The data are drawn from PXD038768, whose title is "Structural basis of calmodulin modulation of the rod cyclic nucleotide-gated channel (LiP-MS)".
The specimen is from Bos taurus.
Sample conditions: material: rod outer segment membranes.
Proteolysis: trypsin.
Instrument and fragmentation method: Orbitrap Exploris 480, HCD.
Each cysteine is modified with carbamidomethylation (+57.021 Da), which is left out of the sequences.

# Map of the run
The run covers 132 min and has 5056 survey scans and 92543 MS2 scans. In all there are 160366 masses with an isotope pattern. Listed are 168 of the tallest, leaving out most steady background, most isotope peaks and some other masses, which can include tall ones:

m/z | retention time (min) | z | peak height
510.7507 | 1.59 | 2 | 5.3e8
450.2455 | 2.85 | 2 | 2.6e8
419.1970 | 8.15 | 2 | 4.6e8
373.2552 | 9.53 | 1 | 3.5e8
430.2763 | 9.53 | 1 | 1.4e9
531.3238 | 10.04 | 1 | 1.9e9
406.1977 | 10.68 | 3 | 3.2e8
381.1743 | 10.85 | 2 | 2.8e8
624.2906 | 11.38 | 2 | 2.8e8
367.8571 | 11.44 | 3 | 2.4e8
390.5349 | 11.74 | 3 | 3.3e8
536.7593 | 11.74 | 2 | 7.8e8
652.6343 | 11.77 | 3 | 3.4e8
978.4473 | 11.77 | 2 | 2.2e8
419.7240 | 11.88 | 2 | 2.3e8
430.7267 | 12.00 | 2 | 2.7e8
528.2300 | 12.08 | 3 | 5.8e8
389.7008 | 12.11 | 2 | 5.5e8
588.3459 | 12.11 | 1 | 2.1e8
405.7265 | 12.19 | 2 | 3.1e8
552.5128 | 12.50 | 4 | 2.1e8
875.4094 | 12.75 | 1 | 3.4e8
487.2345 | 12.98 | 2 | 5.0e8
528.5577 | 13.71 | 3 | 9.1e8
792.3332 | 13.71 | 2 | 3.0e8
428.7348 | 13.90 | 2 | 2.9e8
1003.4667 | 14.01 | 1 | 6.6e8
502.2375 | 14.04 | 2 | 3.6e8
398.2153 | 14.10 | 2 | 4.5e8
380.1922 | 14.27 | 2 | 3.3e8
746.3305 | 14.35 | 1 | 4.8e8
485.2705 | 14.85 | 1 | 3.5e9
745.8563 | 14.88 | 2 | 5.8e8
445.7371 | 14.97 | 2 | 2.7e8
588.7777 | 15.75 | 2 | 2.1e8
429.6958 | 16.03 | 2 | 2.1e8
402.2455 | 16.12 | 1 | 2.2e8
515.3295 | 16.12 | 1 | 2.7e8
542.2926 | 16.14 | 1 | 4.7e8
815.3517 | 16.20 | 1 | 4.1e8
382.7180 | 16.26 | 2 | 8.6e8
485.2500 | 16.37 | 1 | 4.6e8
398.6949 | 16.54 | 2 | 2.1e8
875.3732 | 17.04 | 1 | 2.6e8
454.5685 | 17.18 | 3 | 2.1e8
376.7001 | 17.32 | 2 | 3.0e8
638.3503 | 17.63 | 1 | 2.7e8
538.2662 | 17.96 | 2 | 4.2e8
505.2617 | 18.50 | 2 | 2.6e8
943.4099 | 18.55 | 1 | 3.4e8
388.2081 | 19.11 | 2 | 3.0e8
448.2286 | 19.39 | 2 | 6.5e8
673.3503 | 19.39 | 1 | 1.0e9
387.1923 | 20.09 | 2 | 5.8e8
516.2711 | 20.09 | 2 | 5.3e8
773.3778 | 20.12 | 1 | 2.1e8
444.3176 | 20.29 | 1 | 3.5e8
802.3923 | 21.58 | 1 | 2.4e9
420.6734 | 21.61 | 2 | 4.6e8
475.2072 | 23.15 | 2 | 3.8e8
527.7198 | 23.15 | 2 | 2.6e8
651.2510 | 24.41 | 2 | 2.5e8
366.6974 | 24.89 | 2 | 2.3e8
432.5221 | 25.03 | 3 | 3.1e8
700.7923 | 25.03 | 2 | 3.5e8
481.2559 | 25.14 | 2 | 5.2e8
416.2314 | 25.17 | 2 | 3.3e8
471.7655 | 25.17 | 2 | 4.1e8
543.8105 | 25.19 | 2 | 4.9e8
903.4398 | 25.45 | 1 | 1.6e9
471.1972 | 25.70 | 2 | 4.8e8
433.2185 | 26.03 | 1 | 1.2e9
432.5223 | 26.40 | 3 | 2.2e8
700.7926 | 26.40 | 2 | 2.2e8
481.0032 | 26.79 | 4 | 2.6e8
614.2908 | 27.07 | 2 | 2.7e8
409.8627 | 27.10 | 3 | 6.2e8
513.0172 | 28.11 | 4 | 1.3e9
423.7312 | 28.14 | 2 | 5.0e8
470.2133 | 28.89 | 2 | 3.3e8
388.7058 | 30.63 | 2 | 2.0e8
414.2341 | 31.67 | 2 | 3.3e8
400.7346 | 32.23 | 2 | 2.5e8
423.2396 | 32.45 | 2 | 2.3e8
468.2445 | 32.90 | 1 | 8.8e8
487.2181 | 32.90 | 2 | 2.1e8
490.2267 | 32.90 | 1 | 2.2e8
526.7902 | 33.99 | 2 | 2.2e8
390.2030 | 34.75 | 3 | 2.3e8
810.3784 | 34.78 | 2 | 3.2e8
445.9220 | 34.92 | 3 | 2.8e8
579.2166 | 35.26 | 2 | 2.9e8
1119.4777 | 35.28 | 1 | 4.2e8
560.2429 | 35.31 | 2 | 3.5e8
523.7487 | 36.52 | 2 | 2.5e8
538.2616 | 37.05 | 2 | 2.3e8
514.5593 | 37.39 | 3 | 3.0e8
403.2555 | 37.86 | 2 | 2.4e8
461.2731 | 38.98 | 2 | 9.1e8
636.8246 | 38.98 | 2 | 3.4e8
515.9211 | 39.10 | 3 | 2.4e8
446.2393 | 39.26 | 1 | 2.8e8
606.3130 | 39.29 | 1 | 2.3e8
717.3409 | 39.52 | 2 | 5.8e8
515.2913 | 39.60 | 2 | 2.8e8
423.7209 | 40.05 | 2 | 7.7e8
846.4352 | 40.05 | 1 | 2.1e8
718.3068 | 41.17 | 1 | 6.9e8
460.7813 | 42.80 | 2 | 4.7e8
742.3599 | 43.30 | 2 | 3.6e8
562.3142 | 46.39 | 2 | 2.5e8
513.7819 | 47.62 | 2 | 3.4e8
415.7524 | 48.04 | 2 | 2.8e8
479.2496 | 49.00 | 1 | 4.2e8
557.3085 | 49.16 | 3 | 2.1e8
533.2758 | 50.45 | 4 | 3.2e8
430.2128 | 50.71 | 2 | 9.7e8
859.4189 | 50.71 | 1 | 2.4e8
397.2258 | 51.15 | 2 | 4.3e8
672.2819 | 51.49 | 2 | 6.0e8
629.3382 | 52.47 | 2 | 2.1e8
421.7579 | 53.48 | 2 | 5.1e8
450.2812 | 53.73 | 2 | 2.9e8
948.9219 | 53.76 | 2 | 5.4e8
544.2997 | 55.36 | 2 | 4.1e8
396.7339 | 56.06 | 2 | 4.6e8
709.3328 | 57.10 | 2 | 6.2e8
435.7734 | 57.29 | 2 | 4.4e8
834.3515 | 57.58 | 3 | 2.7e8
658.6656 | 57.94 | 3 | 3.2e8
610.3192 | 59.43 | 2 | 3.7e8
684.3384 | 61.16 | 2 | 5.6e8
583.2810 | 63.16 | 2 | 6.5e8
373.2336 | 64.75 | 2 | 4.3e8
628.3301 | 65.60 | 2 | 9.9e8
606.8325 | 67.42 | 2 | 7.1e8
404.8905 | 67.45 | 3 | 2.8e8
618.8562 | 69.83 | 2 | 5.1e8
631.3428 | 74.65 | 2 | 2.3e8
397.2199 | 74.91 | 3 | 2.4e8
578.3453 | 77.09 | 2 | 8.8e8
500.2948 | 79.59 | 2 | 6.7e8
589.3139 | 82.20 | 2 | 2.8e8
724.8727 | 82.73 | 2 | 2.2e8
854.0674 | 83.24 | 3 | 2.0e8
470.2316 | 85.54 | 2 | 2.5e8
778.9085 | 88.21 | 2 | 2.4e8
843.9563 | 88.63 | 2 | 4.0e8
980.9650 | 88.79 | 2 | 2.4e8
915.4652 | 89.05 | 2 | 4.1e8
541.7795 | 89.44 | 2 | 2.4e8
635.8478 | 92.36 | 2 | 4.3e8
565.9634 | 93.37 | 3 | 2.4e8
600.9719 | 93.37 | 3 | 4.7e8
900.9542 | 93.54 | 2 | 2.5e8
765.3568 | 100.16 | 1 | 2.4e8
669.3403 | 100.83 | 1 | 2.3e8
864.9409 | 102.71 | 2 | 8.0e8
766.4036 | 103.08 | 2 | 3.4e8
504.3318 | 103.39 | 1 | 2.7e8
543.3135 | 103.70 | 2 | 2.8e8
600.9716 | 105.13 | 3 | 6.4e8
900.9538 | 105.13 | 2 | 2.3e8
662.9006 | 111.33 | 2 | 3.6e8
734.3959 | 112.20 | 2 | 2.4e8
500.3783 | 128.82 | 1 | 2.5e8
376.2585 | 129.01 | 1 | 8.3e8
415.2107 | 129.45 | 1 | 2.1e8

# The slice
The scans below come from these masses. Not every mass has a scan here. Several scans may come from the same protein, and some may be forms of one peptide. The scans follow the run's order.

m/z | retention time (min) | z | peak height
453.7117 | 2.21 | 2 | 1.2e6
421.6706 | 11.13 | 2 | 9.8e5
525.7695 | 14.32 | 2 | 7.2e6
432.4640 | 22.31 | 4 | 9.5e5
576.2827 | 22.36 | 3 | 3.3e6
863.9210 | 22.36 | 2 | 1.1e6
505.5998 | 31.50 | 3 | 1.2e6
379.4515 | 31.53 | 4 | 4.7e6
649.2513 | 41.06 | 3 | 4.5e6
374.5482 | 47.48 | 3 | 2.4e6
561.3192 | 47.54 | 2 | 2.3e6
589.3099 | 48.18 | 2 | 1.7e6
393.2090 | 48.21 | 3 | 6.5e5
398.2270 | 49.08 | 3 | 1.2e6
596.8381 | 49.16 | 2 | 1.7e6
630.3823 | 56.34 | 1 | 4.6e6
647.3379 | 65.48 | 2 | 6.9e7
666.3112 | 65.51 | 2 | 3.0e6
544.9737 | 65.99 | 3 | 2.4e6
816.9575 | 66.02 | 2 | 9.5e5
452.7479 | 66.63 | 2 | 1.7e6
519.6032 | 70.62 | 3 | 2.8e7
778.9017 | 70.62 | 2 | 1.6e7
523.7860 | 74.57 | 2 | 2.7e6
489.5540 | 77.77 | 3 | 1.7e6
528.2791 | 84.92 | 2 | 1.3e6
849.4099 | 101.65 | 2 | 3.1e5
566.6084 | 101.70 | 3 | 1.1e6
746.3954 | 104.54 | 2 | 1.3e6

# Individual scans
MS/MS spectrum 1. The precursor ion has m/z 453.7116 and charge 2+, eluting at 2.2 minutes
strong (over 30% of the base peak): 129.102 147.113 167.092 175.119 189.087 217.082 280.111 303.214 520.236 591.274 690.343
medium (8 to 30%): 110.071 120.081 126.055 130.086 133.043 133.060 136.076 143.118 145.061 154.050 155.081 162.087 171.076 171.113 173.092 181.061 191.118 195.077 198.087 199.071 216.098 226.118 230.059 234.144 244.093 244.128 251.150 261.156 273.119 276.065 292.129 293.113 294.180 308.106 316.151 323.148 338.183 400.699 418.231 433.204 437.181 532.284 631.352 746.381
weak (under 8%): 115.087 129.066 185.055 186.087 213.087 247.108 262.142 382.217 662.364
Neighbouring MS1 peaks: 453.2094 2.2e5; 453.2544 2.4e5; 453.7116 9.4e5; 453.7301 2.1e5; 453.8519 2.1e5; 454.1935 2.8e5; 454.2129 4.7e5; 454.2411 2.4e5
Annotation:
* 147.11 = y1+
* 261.16 = y2+
* 433.20 = y4+
* 520.24 = y5+
* 591.27 = y6+
* 690.34 = y7+
* 217.08 = b2+
* 316.15 = b3+
* 129.10 = y1-H2O+
* 130.09 = y1-NH3+
* 244.13 = y2-NH3+
* 199.07 = b2-H2O+
* 189.09 = a2+
* 198.09 = internal ASG-H2O
* 216.10 = internal ASG
First choice: SEVASGDNK
Match probability: 99%
Other contenders: -

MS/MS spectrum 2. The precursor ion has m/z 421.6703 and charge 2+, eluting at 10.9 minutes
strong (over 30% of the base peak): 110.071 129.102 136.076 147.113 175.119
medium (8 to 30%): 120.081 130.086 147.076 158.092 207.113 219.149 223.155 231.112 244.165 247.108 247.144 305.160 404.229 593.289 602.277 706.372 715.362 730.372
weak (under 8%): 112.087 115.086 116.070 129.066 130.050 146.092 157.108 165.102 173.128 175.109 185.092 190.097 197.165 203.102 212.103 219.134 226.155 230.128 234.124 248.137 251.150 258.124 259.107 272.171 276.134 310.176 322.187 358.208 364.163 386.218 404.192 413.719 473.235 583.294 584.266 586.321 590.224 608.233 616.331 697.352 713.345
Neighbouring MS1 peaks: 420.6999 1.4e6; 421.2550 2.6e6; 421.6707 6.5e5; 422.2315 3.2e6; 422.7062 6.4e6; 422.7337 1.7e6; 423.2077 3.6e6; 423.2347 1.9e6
Annotation:
* 147.11 = y1+
* 364.16 = y3+
* 608.23 = y5+
* 129.10 = y1-H2O+
* 130.09 = y1-NH3+
* 590.22 = y5-H2O+
* 207.11 = a2+
* 136.08 = Imm-Y
First choice: AYEDGCK
Match probability: 45%
Other contenders: anything else (confidence 55%)
Probably co-isolated: KLEDNPK/2 at m/z 422.23, with y2+ 244.17, y3+ 358.21, y4+ 473.24, y5+ 602.28, b6+ 697.35, y6+ 715.36

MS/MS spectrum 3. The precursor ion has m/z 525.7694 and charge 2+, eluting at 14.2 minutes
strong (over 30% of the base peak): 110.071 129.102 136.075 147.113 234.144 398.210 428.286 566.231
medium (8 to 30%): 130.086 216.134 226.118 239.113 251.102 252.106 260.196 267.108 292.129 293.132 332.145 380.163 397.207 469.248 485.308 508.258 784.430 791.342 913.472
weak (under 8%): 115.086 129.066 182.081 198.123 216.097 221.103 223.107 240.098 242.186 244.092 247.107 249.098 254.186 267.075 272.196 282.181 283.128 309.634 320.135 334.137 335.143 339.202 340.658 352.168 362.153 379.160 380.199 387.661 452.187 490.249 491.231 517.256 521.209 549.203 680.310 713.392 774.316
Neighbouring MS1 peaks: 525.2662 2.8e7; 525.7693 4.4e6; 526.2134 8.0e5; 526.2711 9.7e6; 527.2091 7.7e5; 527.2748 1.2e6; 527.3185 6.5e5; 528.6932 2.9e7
Annotation:
* 147.11 = y1+
* 260.20 = y2+
* 485.31 = y4+
* 713.39 = y6+
* 784.43 = y7+
* 913.47 = y8+
* 267.11 = b2+
* 452.19 = b4+
* 566.23 = b5+
* 332.15 = b6++
* 791.34 = b7+
* 129.10 = y1-H2O+
* 130.09 = y1-NH3+
* 242.19 = y2-H2O+
* 249.10 = b2-H2O+
* 320.14 = b3-H2O+
* 549.20 = b5-NH3+
* 774.32 = b7-NH3+
* 387.66 = b7-NH3++
* 239.11 = a2+
* 517.26 = precursor-NH3++
* 339.20 = internal PQL
* 110.07 = Imm-H
First choice: HEANNPQLK
Match probability: 99%
Other contenders: -

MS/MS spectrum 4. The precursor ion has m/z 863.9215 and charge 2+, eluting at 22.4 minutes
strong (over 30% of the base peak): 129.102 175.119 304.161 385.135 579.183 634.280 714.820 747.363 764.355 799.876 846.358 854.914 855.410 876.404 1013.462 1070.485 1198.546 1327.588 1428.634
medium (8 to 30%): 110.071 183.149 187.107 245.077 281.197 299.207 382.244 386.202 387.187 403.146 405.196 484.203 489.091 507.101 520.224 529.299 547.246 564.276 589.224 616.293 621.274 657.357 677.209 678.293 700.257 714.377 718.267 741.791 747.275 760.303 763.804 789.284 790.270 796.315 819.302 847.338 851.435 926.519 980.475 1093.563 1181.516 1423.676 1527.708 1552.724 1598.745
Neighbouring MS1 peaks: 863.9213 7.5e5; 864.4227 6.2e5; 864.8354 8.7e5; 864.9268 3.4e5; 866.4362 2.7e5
Annotation:
* 175.12 = y1+
* 304.16 = y2+
* 547.25 = y4+
* 634.28 = y5+
* 747.36 = y6+
* 876.40 = y7+
* 1013.46 = y8+
* 1070.49 = y9+
* 1198.55 = y10+
* 1327.59 = y11+
* 1428.63 = y12+
* 714.82 = y12++
* 1527.71 = y13+
* 764.36 = y13++
* 1598.75 = y14+
* 799.88 = y14++
* 299.21 = b3+
* 529.30 = b5+
* 657.36 = b6+
* 714.38 = b7+
* 851.44 = b8+
* 980.48 = b9+
* 1093.56 = b10+
* 1423.68 = b13+
* 1552.72 = b14+
* 1181.52 = y10-NH3+
* 281.20 = b3-H2O+
* 382.24 = b4-H2O+
* 854.91 = precursor-H2O++
* 855.41 = precursor-NH3++
* 110.07 = Imm-H
First choice: KAVTEQGHELSNEER
Match probability: 99%
Other contenders: -

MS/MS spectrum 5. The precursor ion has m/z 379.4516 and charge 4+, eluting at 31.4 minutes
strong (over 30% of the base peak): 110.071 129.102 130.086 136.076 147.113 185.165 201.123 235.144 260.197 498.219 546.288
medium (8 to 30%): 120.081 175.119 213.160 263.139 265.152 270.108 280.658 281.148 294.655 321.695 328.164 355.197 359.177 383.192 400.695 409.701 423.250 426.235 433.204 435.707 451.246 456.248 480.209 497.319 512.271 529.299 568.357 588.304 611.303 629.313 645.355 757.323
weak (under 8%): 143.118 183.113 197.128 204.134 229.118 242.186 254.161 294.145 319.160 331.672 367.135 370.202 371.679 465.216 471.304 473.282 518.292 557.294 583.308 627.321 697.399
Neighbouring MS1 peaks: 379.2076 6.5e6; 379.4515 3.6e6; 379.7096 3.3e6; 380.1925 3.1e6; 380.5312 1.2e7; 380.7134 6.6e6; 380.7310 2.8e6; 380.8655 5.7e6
Annotation:
* 147.11 = y1+
* 497.32 = y4+
* 568.36 = y5+
* 697.40 = y6+
* 451.25 = b3+
* 588.30 = b4+
* 294.66 = b4++
* 359.18 = b5++
* 409.70 = b6++
* 129.10 = y1-H2O+
* 130.09 = y1-NH3+
* 400.70 = b6-H2O++
* 465.22 = b7-H2O++
* 423.25 = a3+
* 110.07 = Imm-H
* 120.08 = Imm-F
First choice: RFFHETEAPRPK
Match probability: 99%
Other contenders: -

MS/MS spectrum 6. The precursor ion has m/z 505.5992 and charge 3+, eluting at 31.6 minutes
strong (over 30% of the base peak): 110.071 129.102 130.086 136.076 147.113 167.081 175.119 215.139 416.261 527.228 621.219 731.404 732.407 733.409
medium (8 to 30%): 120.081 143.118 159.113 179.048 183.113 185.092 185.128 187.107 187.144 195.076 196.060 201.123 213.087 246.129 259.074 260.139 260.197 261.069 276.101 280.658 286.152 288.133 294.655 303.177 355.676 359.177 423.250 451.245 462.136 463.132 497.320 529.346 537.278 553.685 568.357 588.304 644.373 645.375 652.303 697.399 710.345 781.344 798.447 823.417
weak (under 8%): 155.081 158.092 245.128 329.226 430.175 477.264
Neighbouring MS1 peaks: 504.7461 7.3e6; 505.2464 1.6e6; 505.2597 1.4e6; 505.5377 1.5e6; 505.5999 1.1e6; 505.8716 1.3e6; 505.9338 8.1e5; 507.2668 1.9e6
The same neutral mass as scan 5, in a different charge state and at about the same time. The peaks in common include that scan's b3+, b4+, b4++, b5++, y1+, y4+, y5+ and y6+.
Annotation:
* 147.11 = y1+
* 497.32 = y4+
* 568.36 = y5+
* 697.40 = y6+
* 798.45 = y7+
* 451.25 = b3+
* 588.30 = b4+
* 294.66 = b4++
* 359.18 = b5++
* 129.10 = y1-H2O+
* 130.09 = y1-NH3+
* 423.25 = a3+
* 110.07 = Imm-H
* 120.08 = Imm-F
First choice: RFFHETEAPRPK
Match probability: 99%
Other contenders: -

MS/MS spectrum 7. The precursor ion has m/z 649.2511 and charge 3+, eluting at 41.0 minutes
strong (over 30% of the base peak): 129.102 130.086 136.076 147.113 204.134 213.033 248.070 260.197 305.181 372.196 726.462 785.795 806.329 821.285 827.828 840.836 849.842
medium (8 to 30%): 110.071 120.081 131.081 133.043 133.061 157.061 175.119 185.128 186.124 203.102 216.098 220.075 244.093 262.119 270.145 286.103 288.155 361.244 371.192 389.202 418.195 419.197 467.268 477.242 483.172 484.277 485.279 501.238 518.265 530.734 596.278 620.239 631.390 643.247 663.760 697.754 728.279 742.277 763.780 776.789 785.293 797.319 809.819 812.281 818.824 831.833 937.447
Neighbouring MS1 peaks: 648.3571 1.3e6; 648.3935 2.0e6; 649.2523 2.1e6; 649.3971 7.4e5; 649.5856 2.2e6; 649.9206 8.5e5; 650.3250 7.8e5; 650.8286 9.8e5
Annotation: none
First choice: unknown

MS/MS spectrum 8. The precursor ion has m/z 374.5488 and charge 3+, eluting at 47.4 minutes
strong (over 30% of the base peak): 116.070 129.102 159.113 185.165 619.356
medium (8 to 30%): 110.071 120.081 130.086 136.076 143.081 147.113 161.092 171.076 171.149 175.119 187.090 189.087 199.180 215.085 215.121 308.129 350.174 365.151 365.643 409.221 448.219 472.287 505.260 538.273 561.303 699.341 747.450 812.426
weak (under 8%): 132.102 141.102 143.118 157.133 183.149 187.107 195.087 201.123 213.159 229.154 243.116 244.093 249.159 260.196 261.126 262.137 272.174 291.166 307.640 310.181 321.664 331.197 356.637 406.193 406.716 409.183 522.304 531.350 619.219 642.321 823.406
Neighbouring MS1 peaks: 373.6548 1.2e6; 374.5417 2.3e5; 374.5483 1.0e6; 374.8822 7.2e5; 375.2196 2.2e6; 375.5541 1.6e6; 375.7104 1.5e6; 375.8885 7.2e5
Annotation:
* 175.12 = y1+
* 409.22 = y3+
* 522.30 = y4+
* 619.36 = y5+
* 310.18 = y5++
* 747.45 = y6+
* 189.09 = b2+
* 171.08 = b2-H2O+
* 161.09 = a2+
* 120.08 = Imm-F
First choice: STSVKPIFSR
Match probability: 99%
Other contenders: -

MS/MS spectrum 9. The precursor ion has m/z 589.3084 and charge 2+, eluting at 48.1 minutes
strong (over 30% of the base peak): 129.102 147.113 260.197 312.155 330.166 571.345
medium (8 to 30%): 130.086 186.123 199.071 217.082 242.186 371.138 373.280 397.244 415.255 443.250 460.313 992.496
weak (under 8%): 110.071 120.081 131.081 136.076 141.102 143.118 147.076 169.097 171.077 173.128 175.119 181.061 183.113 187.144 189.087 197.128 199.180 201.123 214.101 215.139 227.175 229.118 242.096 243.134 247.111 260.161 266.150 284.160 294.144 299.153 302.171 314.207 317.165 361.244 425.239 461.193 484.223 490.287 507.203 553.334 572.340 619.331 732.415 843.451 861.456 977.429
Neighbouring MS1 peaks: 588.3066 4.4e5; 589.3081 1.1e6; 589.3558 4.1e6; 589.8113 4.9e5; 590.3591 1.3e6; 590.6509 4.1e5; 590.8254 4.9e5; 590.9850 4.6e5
Annotation:
* 147.11 = y1+
* 260.20 = y2+
* 361.24 = y3+
* 490.29 = y4+
* 619.33 = y5+
* 732.42 = y6+
* 861.46 = y7+
* 992.50 = y8+
* 186.12 = b2+
* 317.17 = b3+
* 129.10 = y1-H2O+
* 130.09 = y1-NH3+
* 242.19 = y2-H2O+
* 843.45 = y7-H2O+
* 169.10 = b2-NH3+
* 299.15 = b3-H2O+
First choice: GKMELEETIK
Match probability: 99%
Other contenders: -

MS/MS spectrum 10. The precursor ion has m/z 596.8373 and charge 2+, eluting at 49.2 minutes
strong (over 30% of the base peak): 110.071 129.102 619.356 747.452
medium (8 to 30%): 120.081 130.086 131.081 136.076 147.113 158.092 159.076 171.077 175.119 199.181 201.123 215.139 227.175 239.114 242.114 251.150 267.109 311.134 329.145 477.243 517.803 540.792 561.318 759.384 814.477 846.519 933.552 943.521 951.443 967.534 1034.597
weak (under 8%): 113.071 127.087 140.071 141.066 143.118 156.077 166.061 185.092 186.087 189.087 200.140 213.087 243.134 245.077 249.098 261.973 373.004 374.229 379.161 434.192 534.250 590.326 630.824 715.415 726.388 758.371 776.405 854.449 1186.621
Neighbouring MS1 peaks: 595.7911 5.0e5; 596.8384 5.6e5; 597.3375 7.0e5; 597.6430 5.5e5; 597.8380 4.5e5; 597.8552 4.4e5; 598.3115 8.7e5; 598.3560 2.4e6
Relative to scan 8, the neutral mass is about 71.04 Da heavier. The peaks in common include scan 8's y1+, y5+ and y6+.
Annotation:
* 175.12 = y1+
* 619.36 = y5+
* 747.45 = y6+
* 374.23 = y6++
* 846.52 = y7+
* 933.55 = y8+
* 1034.60 = y9+
* 517.80 = y9++
* 561.32 = y10++
* 159.08 = b2+
* 158.09 = y1-NH3+
* 141.07 = b2-H2O+
* 242.11 = b3-H2O+
* 329.15 = b4-H2O+
* 131.08 = a2+
* 120.08 = Imm-F
First choice: ASTSVKPIFSR
Match probability: 99%
Other contenders: -

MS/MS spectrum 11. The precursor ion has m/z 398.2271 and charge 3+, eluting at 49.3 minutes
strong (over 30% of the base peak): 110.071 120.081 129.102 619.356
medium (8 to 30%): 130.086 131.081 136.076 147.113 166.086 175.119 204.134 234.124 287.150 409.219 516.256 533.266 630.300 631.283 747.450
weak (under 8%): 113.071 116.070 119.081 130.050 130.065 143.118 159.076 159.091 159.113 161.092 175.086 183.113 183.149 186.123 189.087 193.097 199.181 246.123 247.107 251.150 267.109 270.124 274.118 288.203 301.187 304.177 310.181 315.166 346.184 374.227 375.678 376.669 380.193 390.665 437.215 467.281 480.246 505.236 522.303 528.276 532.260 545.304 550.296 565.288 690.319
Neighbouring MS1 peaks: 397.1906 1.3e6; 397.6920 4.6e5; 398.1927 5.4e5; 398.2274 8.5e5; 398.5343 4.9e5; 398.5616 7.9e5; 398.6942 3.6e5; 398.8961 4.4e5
Same neutral mass as scan 10, at another charge and at about the same time. Recurring here: that scan's b2+, y1+, y5+, y6+ and y6++.
Annotation:
* 175.12 = y1+
* 409.22 = y3+
* 522.30 = y4+
* 619.36 = y5+
* 310.18 = y5++
* 747.45 = y6+
* 374.23 = y6++
* 467.28 = y8++
* 159.08 = b2+
* 131.08 = a2+
* 120.08 = Imm-F
First choice: ASTSVKPIFSR
Match probability: 99%
Other contenders: -

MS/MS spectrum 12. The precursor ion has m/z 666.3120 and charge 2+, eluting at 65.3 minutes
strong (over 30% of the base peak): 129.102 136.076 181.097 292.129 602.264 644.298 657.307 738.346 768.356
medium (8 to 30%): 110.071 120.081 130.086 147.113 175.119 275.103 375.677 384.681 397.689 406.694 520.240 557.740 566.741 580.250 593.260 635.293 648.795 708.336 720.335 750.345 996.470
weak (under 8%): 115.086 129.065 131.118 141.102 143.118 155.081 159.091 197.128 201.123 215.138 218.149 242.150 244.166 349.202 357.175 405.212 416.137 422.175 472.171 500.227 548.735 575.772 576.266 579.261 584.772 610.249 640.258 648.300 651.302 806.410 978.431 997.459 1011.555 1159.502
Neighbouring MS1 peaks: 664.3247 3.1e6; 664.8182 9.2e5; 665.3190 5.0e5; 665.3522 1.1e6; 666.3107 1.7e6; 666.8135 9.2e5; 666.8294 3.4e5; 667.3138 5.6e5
Annotation: none
First choice: no peptide assigned

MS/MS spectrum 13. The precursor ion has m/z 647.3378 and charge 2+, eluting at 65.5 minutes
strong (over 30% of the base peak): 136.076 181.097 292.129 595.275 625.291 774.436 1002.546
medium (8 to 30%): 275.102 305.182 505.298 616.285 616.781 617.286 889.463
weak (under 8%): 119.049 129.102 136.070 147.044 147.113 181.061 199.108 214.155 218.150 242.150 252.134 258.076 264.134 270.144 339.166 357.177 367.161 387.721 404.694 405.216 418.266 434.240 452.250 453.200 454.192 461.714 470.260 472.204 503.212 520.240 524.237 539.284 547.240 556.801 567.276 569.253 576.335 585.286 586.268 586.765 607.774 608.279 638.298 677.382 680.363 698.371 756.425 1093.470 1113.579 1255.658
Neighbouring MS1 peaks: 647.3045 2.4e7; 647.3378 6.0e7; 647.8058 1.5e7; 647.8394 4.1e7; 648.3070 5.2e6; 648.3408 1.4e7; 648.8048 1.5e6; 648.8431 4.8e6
Annotation:
* 147.11 = y1+
* 218.15 = y2+
* 305.18 = y3+
* 418.27 = y4+
* 505.30 = y5+
* 576.34 = y6+
* 677.38 = y7+
* 774.44 = y8+
* 387.72 = y8++
* 889.46 = y9+
* 1002.55 = y10+
* 292.13 = b2+
* 405.22 = b3+
* 520.24 = b4+
* 129.10 = y1-H2O+
* 756.43 = y8-H2O+
* 1113.58 = y11-NH3+
* 556.80 = y11-H2O++
* 275.10 = b2-NH3+
* 503.21 = b4-NH3+
* 264.13 = a2+
* 181.10 = internal PT-H2O
* 199.11 = internal PT
* 214.16 = internal QL-CO
* 242.15 = internal QL
* 252.13 = internal PTA-H2O
* 270.14 = internal PTA
* 357.18 = internal QLD
* 470.26 = internal PTASI
* 136.08 = Imm-Y
First choice: YQLDPTASISAK
Match probability: 99%
Other contenders: -

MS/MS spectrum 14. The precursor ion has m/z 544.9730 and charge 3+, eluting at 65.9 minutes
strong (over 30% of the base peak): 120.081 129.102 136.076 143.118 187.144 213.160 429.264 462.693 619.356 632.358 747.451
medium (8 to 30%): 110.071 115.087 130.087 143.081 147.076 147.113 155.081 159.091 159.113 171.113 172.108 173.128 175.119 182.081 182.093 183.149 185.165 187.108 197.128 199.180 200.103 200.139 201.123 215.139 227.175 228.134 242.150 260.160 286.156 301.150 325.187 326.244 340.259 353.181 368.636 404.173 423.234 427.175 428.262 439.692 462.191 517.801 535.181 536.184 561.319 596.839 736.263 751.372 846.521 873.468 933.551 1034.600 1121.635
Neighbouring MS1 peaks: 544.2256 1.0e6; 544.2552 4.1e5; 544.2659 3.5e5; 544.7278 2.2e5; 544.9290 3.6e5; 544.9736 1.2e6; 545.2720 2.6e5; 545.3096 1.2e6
Relative to scan 10, the neutral mass is about 440.24 Da heavier. The peaks in common include scan 10's y1+, y5+, y6+, y7+, y8+, y9+, y9++ and y10++.
Annotation:
* 175.12 = y1+
* 619.36 = y5+
* 747.45 = y6+
* 846.52 = y7+
* 933.55 = y8+
* 1034.60 = y9+
* 517.80 = y9++
* 1121.64 = y10+
* 561.32 = y10++
* 596.84 = y11++
* 632.36 = y12++
* 200.10 = b2+
* 182.09 = b2-H2O+
* 353.18 = b4-NH3+
* 423.23 = b5-H2O+
* 172.11 = a2+
* 242.15 = internal AAV
* 120.08 = Imm-F
First choice: QAAVAASTSVKPIFSR
Match probability: 99%
Other contenders: -

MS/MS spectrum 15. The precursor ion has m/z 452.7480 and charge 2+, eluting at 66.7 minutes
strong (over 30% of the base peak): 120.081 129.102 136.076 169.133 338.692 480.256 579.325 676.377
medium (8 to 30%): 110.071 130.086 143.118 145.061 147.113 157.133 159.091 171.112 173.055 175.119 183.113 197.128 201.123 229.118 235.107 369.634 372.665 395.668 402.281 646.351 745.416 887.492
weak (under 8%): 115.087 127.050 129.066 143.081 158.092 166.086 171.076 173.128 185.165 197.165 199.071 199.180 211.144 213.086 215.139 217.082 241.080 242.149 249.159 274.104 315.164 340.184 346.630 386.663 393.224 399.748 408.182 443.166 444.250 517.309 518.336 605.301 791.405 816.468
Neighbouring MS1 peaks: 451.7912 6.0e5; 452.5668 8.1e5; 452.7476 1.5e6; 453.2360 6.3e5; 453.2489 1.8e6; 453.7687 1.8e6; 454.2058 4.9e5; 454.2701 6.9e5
Annotation:
* 175.12 = y1+
* 393.22 = y3+
* 480.26 = y4+
* 579.33 = y5+
* 676.38 = y6+
* 338.69 = y6++
* 791.41 = y7+
* 229.12 = b2+
* 158.09 = y1-NH3+
* 201.12 = a2+
* 169.13 = internal PV-CO
* 197.13 = internal PV
* 213.09 = internal DP
* 235.11 = internal SF
* 120.08 = Imm-F
First choice: LDPVSFAR
Match probability: 99%
Other contenders: -

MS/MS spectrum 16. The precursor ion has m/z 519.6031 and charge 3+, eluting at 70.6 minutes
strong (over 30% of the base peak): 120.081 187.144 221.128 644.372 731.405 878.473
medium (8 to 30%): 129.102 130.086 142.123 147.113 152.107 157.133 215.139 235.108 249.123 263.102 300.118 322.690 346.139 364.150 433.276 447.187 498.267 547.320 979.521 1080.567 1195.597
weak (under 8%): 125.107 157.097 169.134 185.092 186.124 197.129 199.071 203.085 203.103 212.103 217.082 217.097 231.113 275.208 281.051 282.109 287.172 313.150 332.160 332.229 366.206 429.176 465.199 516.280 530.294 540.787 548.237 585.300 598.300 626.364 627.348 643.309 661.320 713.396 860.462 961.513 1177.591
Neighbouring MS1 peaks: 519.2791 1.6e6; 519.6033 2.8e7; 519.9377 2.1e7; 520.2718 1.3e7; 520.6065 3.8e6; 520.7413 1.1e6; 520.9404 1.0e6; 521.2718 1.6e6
Annotation:
* 147.11 = y1+
* 275.21 = y2+
* 332.23 = y3+
* 433.28 = y4+
* 547.32 = y5+
* 644.37 = y6+
* 322.69 = y6++
* 731.41 = y7+
* 366.21 = y7++
* 878.47 = y8+
* 979.52 = y9+
* 1080.57 = y10+
* 540.79 = y10++
* 1195.60 = y11+
* 598.30 = y11++
* 215.14 = b2+
* 129.10 = y1-H2O+
* 130.09 = y1-NH3+
* 530.29 = y5-NH3+
* 626.36 = y6-H2O+
* 627.35 = y6-NH3+
* 713.40 = y7-H2O+
* 860.46 = y8-H2O+
* 961.51 = y9-H2O+
* 1177.59 = y11-H2O+
* 197.13 = b2-H2O+
* 661.32 = b6-H2O+
* 187.14 = a2+
* 157.10 = internal SP-CO
* 185.09 = internal SP
* 186.12 = internal GK
* 199.07 = internal DT-H2O
* 203.10 = internal TT
* 212.10 = internal PN
* 217.08 = internal DT
* 217.10 = internal FS-H2O
* 221.13 = internal TF-CO
* 231.11 = internal TF-H2O
* 235.11 = internal FS
* 249.12 = internal TF
* 263.10 = internal FD
* 287.17 = internal TGK
* 313.15 = internal PNT
* 332.16 = internal FSP
* 346.14 = internal TFD-H2O
* 364.15 = internal TFD
* 465.20 = internal TFDT
* 498.27 = internal PNTGK
* 120.08 = Imm-F
First choice: LTFDTTFSPNTGKK
Match probability: 99%
Other contenders: -

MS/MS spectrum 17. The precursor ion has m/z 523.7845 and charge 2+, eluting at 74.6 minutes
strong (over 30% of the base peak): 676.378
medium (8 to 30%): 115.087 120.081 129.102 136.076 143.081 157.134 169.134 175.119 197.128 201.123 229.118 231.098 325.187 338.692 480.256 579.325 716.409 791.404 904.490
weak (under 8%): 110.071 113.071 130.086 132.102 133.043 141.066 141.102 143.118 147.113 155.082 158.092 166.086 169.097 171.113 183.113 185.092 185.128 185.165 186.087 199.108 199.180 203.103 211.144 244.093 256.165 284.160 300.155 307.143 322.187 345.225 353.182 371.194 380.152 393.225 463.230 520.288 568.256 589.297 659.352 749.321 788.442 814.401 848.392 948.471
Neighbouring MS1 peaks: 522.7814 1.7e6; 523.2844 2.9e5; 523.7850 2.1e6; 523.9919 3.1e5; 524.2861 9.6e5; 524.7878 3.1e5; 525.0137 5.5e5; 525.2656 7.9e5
Relative to scan 15, the neutral mass is about 142.07 Da heavier. Shared peaks include scan 15's y1+, y3+, y4+, y5+, y6+, y6++ and y7+. Moved by the same mass: that scan's b2+ to 371.19 (b4+ here).
Annotation:
* 175.12 = y1+
* 393.23 = y3+
* 480.26 = y4+
* 579.33 = y5+
* 676.38 = y6+
* 338.69 = y6++
* 791.40 = y7+
* 904.49 = y8+
* 143.08 = b2+
* 256.17 = b3+
* 371.19 = b4+
* 158.09 = y1-NH3+
* 463.23 = y4-NH3+
* 659.35 = y6-NH3+
* 353.18 = b4-H2O+
* 115.09 = a2+
* 157.13 = internal AL-CO
* 169.13 = internal PV-CO
* 185.13 = internal AL
* 197.13 = internal PV
* 201.12 = internal LD-CO
* 229.12 = internal LD
* 284.16 = internal PVS
* 300.16 = internal ALD
* 120.08 = Imm-F
First choice: AALDPVSFAR
Match probability: 99%
Other contenders: -

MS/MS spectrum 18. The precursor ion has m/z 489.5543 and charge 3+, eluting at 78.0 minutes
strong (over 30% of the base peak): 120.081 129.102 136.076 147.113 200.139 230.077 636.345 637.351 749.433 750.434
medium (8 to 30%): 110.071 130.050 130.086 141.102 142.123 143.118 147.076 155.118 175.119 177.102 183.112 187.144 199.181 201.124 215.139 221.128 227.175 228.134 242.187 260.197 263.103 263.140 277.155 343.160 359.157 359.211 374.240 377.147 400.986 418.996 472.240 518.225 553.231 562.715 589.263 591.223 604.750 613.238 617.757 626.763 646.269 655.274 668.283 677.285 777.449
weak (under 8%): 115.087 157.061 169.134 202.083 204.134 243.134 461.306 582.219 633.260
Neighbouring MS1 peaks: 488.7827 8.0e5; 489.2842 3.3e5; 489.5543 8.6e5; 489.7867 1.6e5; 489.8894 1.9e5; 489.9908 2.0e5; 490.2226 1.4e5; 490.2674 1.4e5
Annotation:
* 147.11 = y1+
* 204.13 = y2+
* 553.23 = y10++
* 626.76 = y11++
* 677.29 = y12++
* 215.14 = b2+
* 129.10 = y1-H2O+
* 130.09 = y1-NH3+
* 617.76 = y11-H2O++
* 668.28 = y12-H2O++
* 187.14 = a2+
* 120.08 = Imm-F
First choice: LTFDTTFSPNTGK with a calcium ion in place of two protons (+37.947 Da) (unlocalised)
Match probability: 40%
Other contenders: anything else (confidence 60%)

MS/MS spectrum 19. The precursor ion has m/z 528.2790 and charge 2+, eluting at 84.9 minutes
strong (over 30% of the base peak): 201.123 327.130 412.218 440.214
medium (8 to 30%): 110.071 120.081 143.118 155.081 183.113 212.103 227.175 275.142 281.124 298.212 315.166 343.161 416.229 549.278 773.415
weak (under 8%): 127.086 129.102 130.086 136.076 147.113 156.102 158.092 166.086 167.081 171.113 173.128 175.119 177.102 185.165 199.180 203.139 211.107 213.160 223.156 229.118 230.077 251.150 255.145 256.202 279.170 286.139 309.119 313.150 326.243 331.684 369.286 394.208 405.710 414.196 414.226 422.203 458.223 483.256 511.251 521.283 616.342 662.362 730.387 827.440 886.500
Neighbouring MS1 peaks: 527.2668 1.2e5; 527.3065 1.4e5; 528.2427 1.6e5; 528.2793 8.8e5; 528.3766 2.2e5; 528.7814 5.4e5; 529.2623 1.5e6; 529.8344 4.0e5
Annotation:
* 166.09 = y1+
* 279.17 = y2+
* 416.23 = y3+
* 616.34 = y5+
* 730.39 = y6+
* 827.44 = y7+
* 414.23 = y7++
* 229.12 = b2+
* 440.21 = b4+
* 405.71 = y7-NH3++
* 211.11 = b2-H2O+
* 422.20 = b4-H2O+
* 201.12 = a2+
* 412.22 = a4+
* 313.15 = internal PNT
* 315.17 = internal NTV
* 549.28 = internal PNTVH
* 662.36 = internal PNTVHL
* 110.07 = Imm-H
* 120.08 = Imm-F
First choice: EVPNTVHLF
Match probability: 99%
Other contenders: -

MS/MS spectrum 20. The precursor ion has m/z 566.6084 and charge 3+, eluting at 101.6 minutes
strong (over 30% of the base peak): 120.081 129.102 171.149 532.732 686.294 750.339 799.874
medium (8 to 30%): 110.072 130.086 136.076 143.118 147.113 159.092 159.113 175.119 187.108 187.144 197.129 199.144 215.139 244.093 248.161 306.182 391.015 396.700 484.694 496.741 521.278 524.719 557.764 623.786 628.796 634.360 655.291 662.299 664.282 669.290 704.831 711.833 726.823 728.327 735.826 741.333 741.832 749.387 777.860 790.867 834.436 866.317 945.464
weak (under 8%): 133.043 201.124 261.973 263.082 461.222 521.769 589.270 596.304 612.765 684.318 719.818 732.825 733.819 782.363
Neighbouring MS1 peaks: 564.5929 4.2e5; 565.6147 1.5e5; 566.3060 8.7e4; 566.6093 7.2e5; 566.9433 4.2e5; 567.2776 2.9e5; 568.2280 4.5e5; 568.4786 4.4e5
Annotation:
* 147.11 = y1+
* 248.16 = y2+
* 521.28 = y4+
* 634.36 = y5+
* 749.39 = y6+
* 628.80 = y10++
* 750.34 = y12++
* 799.87 = y13++
* 199.14 = b2+
* 129.10 = y1-H2O+
* 130.09 = y1-NH3+
* 684.32 = y11-H2O++
* 741.33 = y12-H2O++
* 741.83 = y12-NH3++
* 790.87 = y13-H2O++
* 171.15 = a2+
* 133.04 = Imm-C(cam)
First choice: VVNEINIEDLCLTK with a calcium ion in place of two protons (+37.947 Da) (unlocalised)
Match probability: 90%
Other contenders: -

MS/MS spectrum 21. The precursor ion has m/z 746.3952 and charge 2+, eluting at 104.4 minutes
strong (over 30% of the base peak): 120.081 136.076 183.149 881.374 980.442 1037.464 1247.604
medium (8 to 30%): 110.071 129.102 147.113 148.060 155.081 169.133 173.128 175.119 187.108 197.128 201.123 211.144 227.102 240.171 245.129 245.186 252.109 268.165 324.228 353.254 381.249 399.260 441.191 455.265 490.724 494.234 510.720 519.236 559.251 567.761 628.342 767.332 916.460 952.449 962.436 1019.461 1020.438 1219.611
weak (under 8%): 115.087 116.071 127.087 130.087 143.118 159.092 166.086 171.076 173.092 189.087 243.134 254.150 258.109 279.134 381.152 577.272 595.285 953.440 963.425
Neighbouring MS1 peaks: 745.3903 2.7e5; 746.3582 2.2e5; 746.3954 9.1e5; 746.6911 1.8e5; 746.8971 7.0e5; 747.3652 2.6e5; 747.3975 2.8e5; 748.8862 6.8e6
Annotation:
* 245.19 = y2+
* 252.11 = b2+
* 381.15 = b3+
* 494.23 = b4+
* 595.29 = b5+
* 767.33 = b7+
* 881.37 = b8+
* 441.19 = b8++
* 980.44 = b9+
* 490.72 = b9++
* 1037.46 = b10+
* 519.24 = b10++
* 567.76 = b11++
* 1247.60 = b12+
* 577.27 = b5-H2O+
* 962.44 = b9-H2O+
* 963.43 = b9-NH3+
* 1019.46 = b10-H2O+
* 1020.44 = b10-NH3+
* 510.72 = b10-NH3++
* 559.25 = b11-NH3++
* 952.45 = a9+
* 1219.61 = a12+
* 127.09 = internal GP-CO
* 155.08 = internal GP
* 183.15 = internal PL-CO
* 211.14 = internal PL
* 243.13 = internal EL
* 254.15 = internal VGP
* 268.17 = internal GPL
* 324.23 = internal PLI
* 381.25 = internal GPLI
* 110.07 = Imm-H
First choice: HNELTGDNVGPLIL
Match probability: 99%
Other contenders: -

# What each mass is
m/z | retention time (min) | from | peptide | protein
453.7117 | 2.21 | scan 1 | SEVASGDNK | YWHAB
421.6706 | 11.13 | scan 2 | AYEDGCK (only a guess) | STIP1, if the peptide is right
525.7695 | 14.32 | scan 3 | HEANNPQLK | STIP1
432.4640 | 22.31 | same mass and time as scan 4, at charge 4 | KAVTEQGHELSNEER | YWHAB
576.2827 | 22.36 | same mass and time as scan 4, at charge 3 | KAVTEQGHELSNEER | YWHAB
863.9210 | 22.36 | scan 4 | KAVTEQGHELSNEER | YWHAB
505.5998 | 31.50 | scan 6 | RFFHETEAPRPK | NDUFA6
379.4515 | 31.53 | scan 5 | RFFHETEAPRPK | NDUFA6
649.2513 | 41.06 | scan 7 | no label | -
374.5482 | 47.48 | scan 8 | STSVKPIFSR | NDUFA6
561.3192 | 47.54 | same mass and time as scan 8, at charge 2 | STSVKPIFSR | NDUFA6
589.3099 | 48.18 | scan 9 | GKMELEETIK | NDUFA6
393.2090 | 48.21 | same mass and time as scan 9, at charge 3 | GKMELEETIK | NDUFA6
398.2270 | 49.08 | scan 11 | ASTSVKPIFSR | NDUFA6
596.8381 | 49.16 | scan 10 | ASTSVKPIFSR | NDUFA6
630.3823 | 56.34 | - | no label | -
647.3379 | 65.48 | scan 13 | YQLDPTASISAK | VDAC2
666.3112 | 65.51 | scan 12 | no label | -
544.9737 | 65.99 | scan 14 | QAAVAASTSVKPIFSR | NDUFA6
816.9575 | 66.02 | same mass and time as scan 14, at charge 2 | QAAVAASTSVKPIFSR | NDUFA6
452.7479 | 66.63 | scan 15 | LDPVSFAR | SYNGR3
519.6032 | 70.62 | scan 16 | LTFDTTFSPNTGKK | VDAC2
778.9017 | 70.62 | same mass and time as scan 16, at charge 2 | LTFDTTFSPNTGKK | VDAC2
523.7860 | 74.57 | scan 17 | AALDPVSFAR | SYNGR3
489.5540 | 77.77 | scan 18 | LTFDTTFSPNTGK, carrying a calcium ion in place of two protons (+37.947 Da) at an undetermined site (only a guess) | VDAC2, if the peptide is right
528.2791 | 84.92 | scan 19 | EVPNTVHLF | NDUFA6
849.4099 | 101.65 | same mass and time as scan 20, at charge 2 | VVNEINIEDLCLTK + a calcium ion in place of two protons (+37.947 Da) (site open) | CISD2
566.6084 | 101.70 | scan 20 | VVNEINIEDLCLTK + a calcium ion in place of two protons (+37.947 Da) (site open) | CISD2
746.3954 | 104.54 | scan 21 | HNELTGDNVGPLIL | CISD2

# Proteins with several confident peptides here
- Scans 1 and 4: 2 peptides of 14-3-3 protein beta/alpha (YWHAB, P68250). These scans cover residues 29-43 and 132-140 of its 246 residues.
- Scans 5, 6, 8, 9, 10, 11, 14 and 19: 6 peptides of NADH dehydrogenase [ubiquinone] 1 alpha subcomplex subunit 6 (NDUFA6, Q02366). These scans cover residues 8-23, 42-50, 86-95 and 105-116 of its 128 residues.
- Scans 13 and 16: 2 peptides of Non-selective voltage-gated ion channel VDAC2 (VDAC2, P68002). These scans cover residues 108-121 and 236-247 of its 294 residues. Scan 18 may belong here too.
- Scans 15 and 17: 2 peptides of Synaptogyrin-3 (SYNGR3, A2VE58). These scans cover residues 13-22 of its 229 residues.
- Scans 20 and 21: 2 peptides of CDGSH iron-sulfur domain-containing protein 2 (CISD2, Q05B71). These scans cover residues 82-95 and 117-130 of its 135 residues.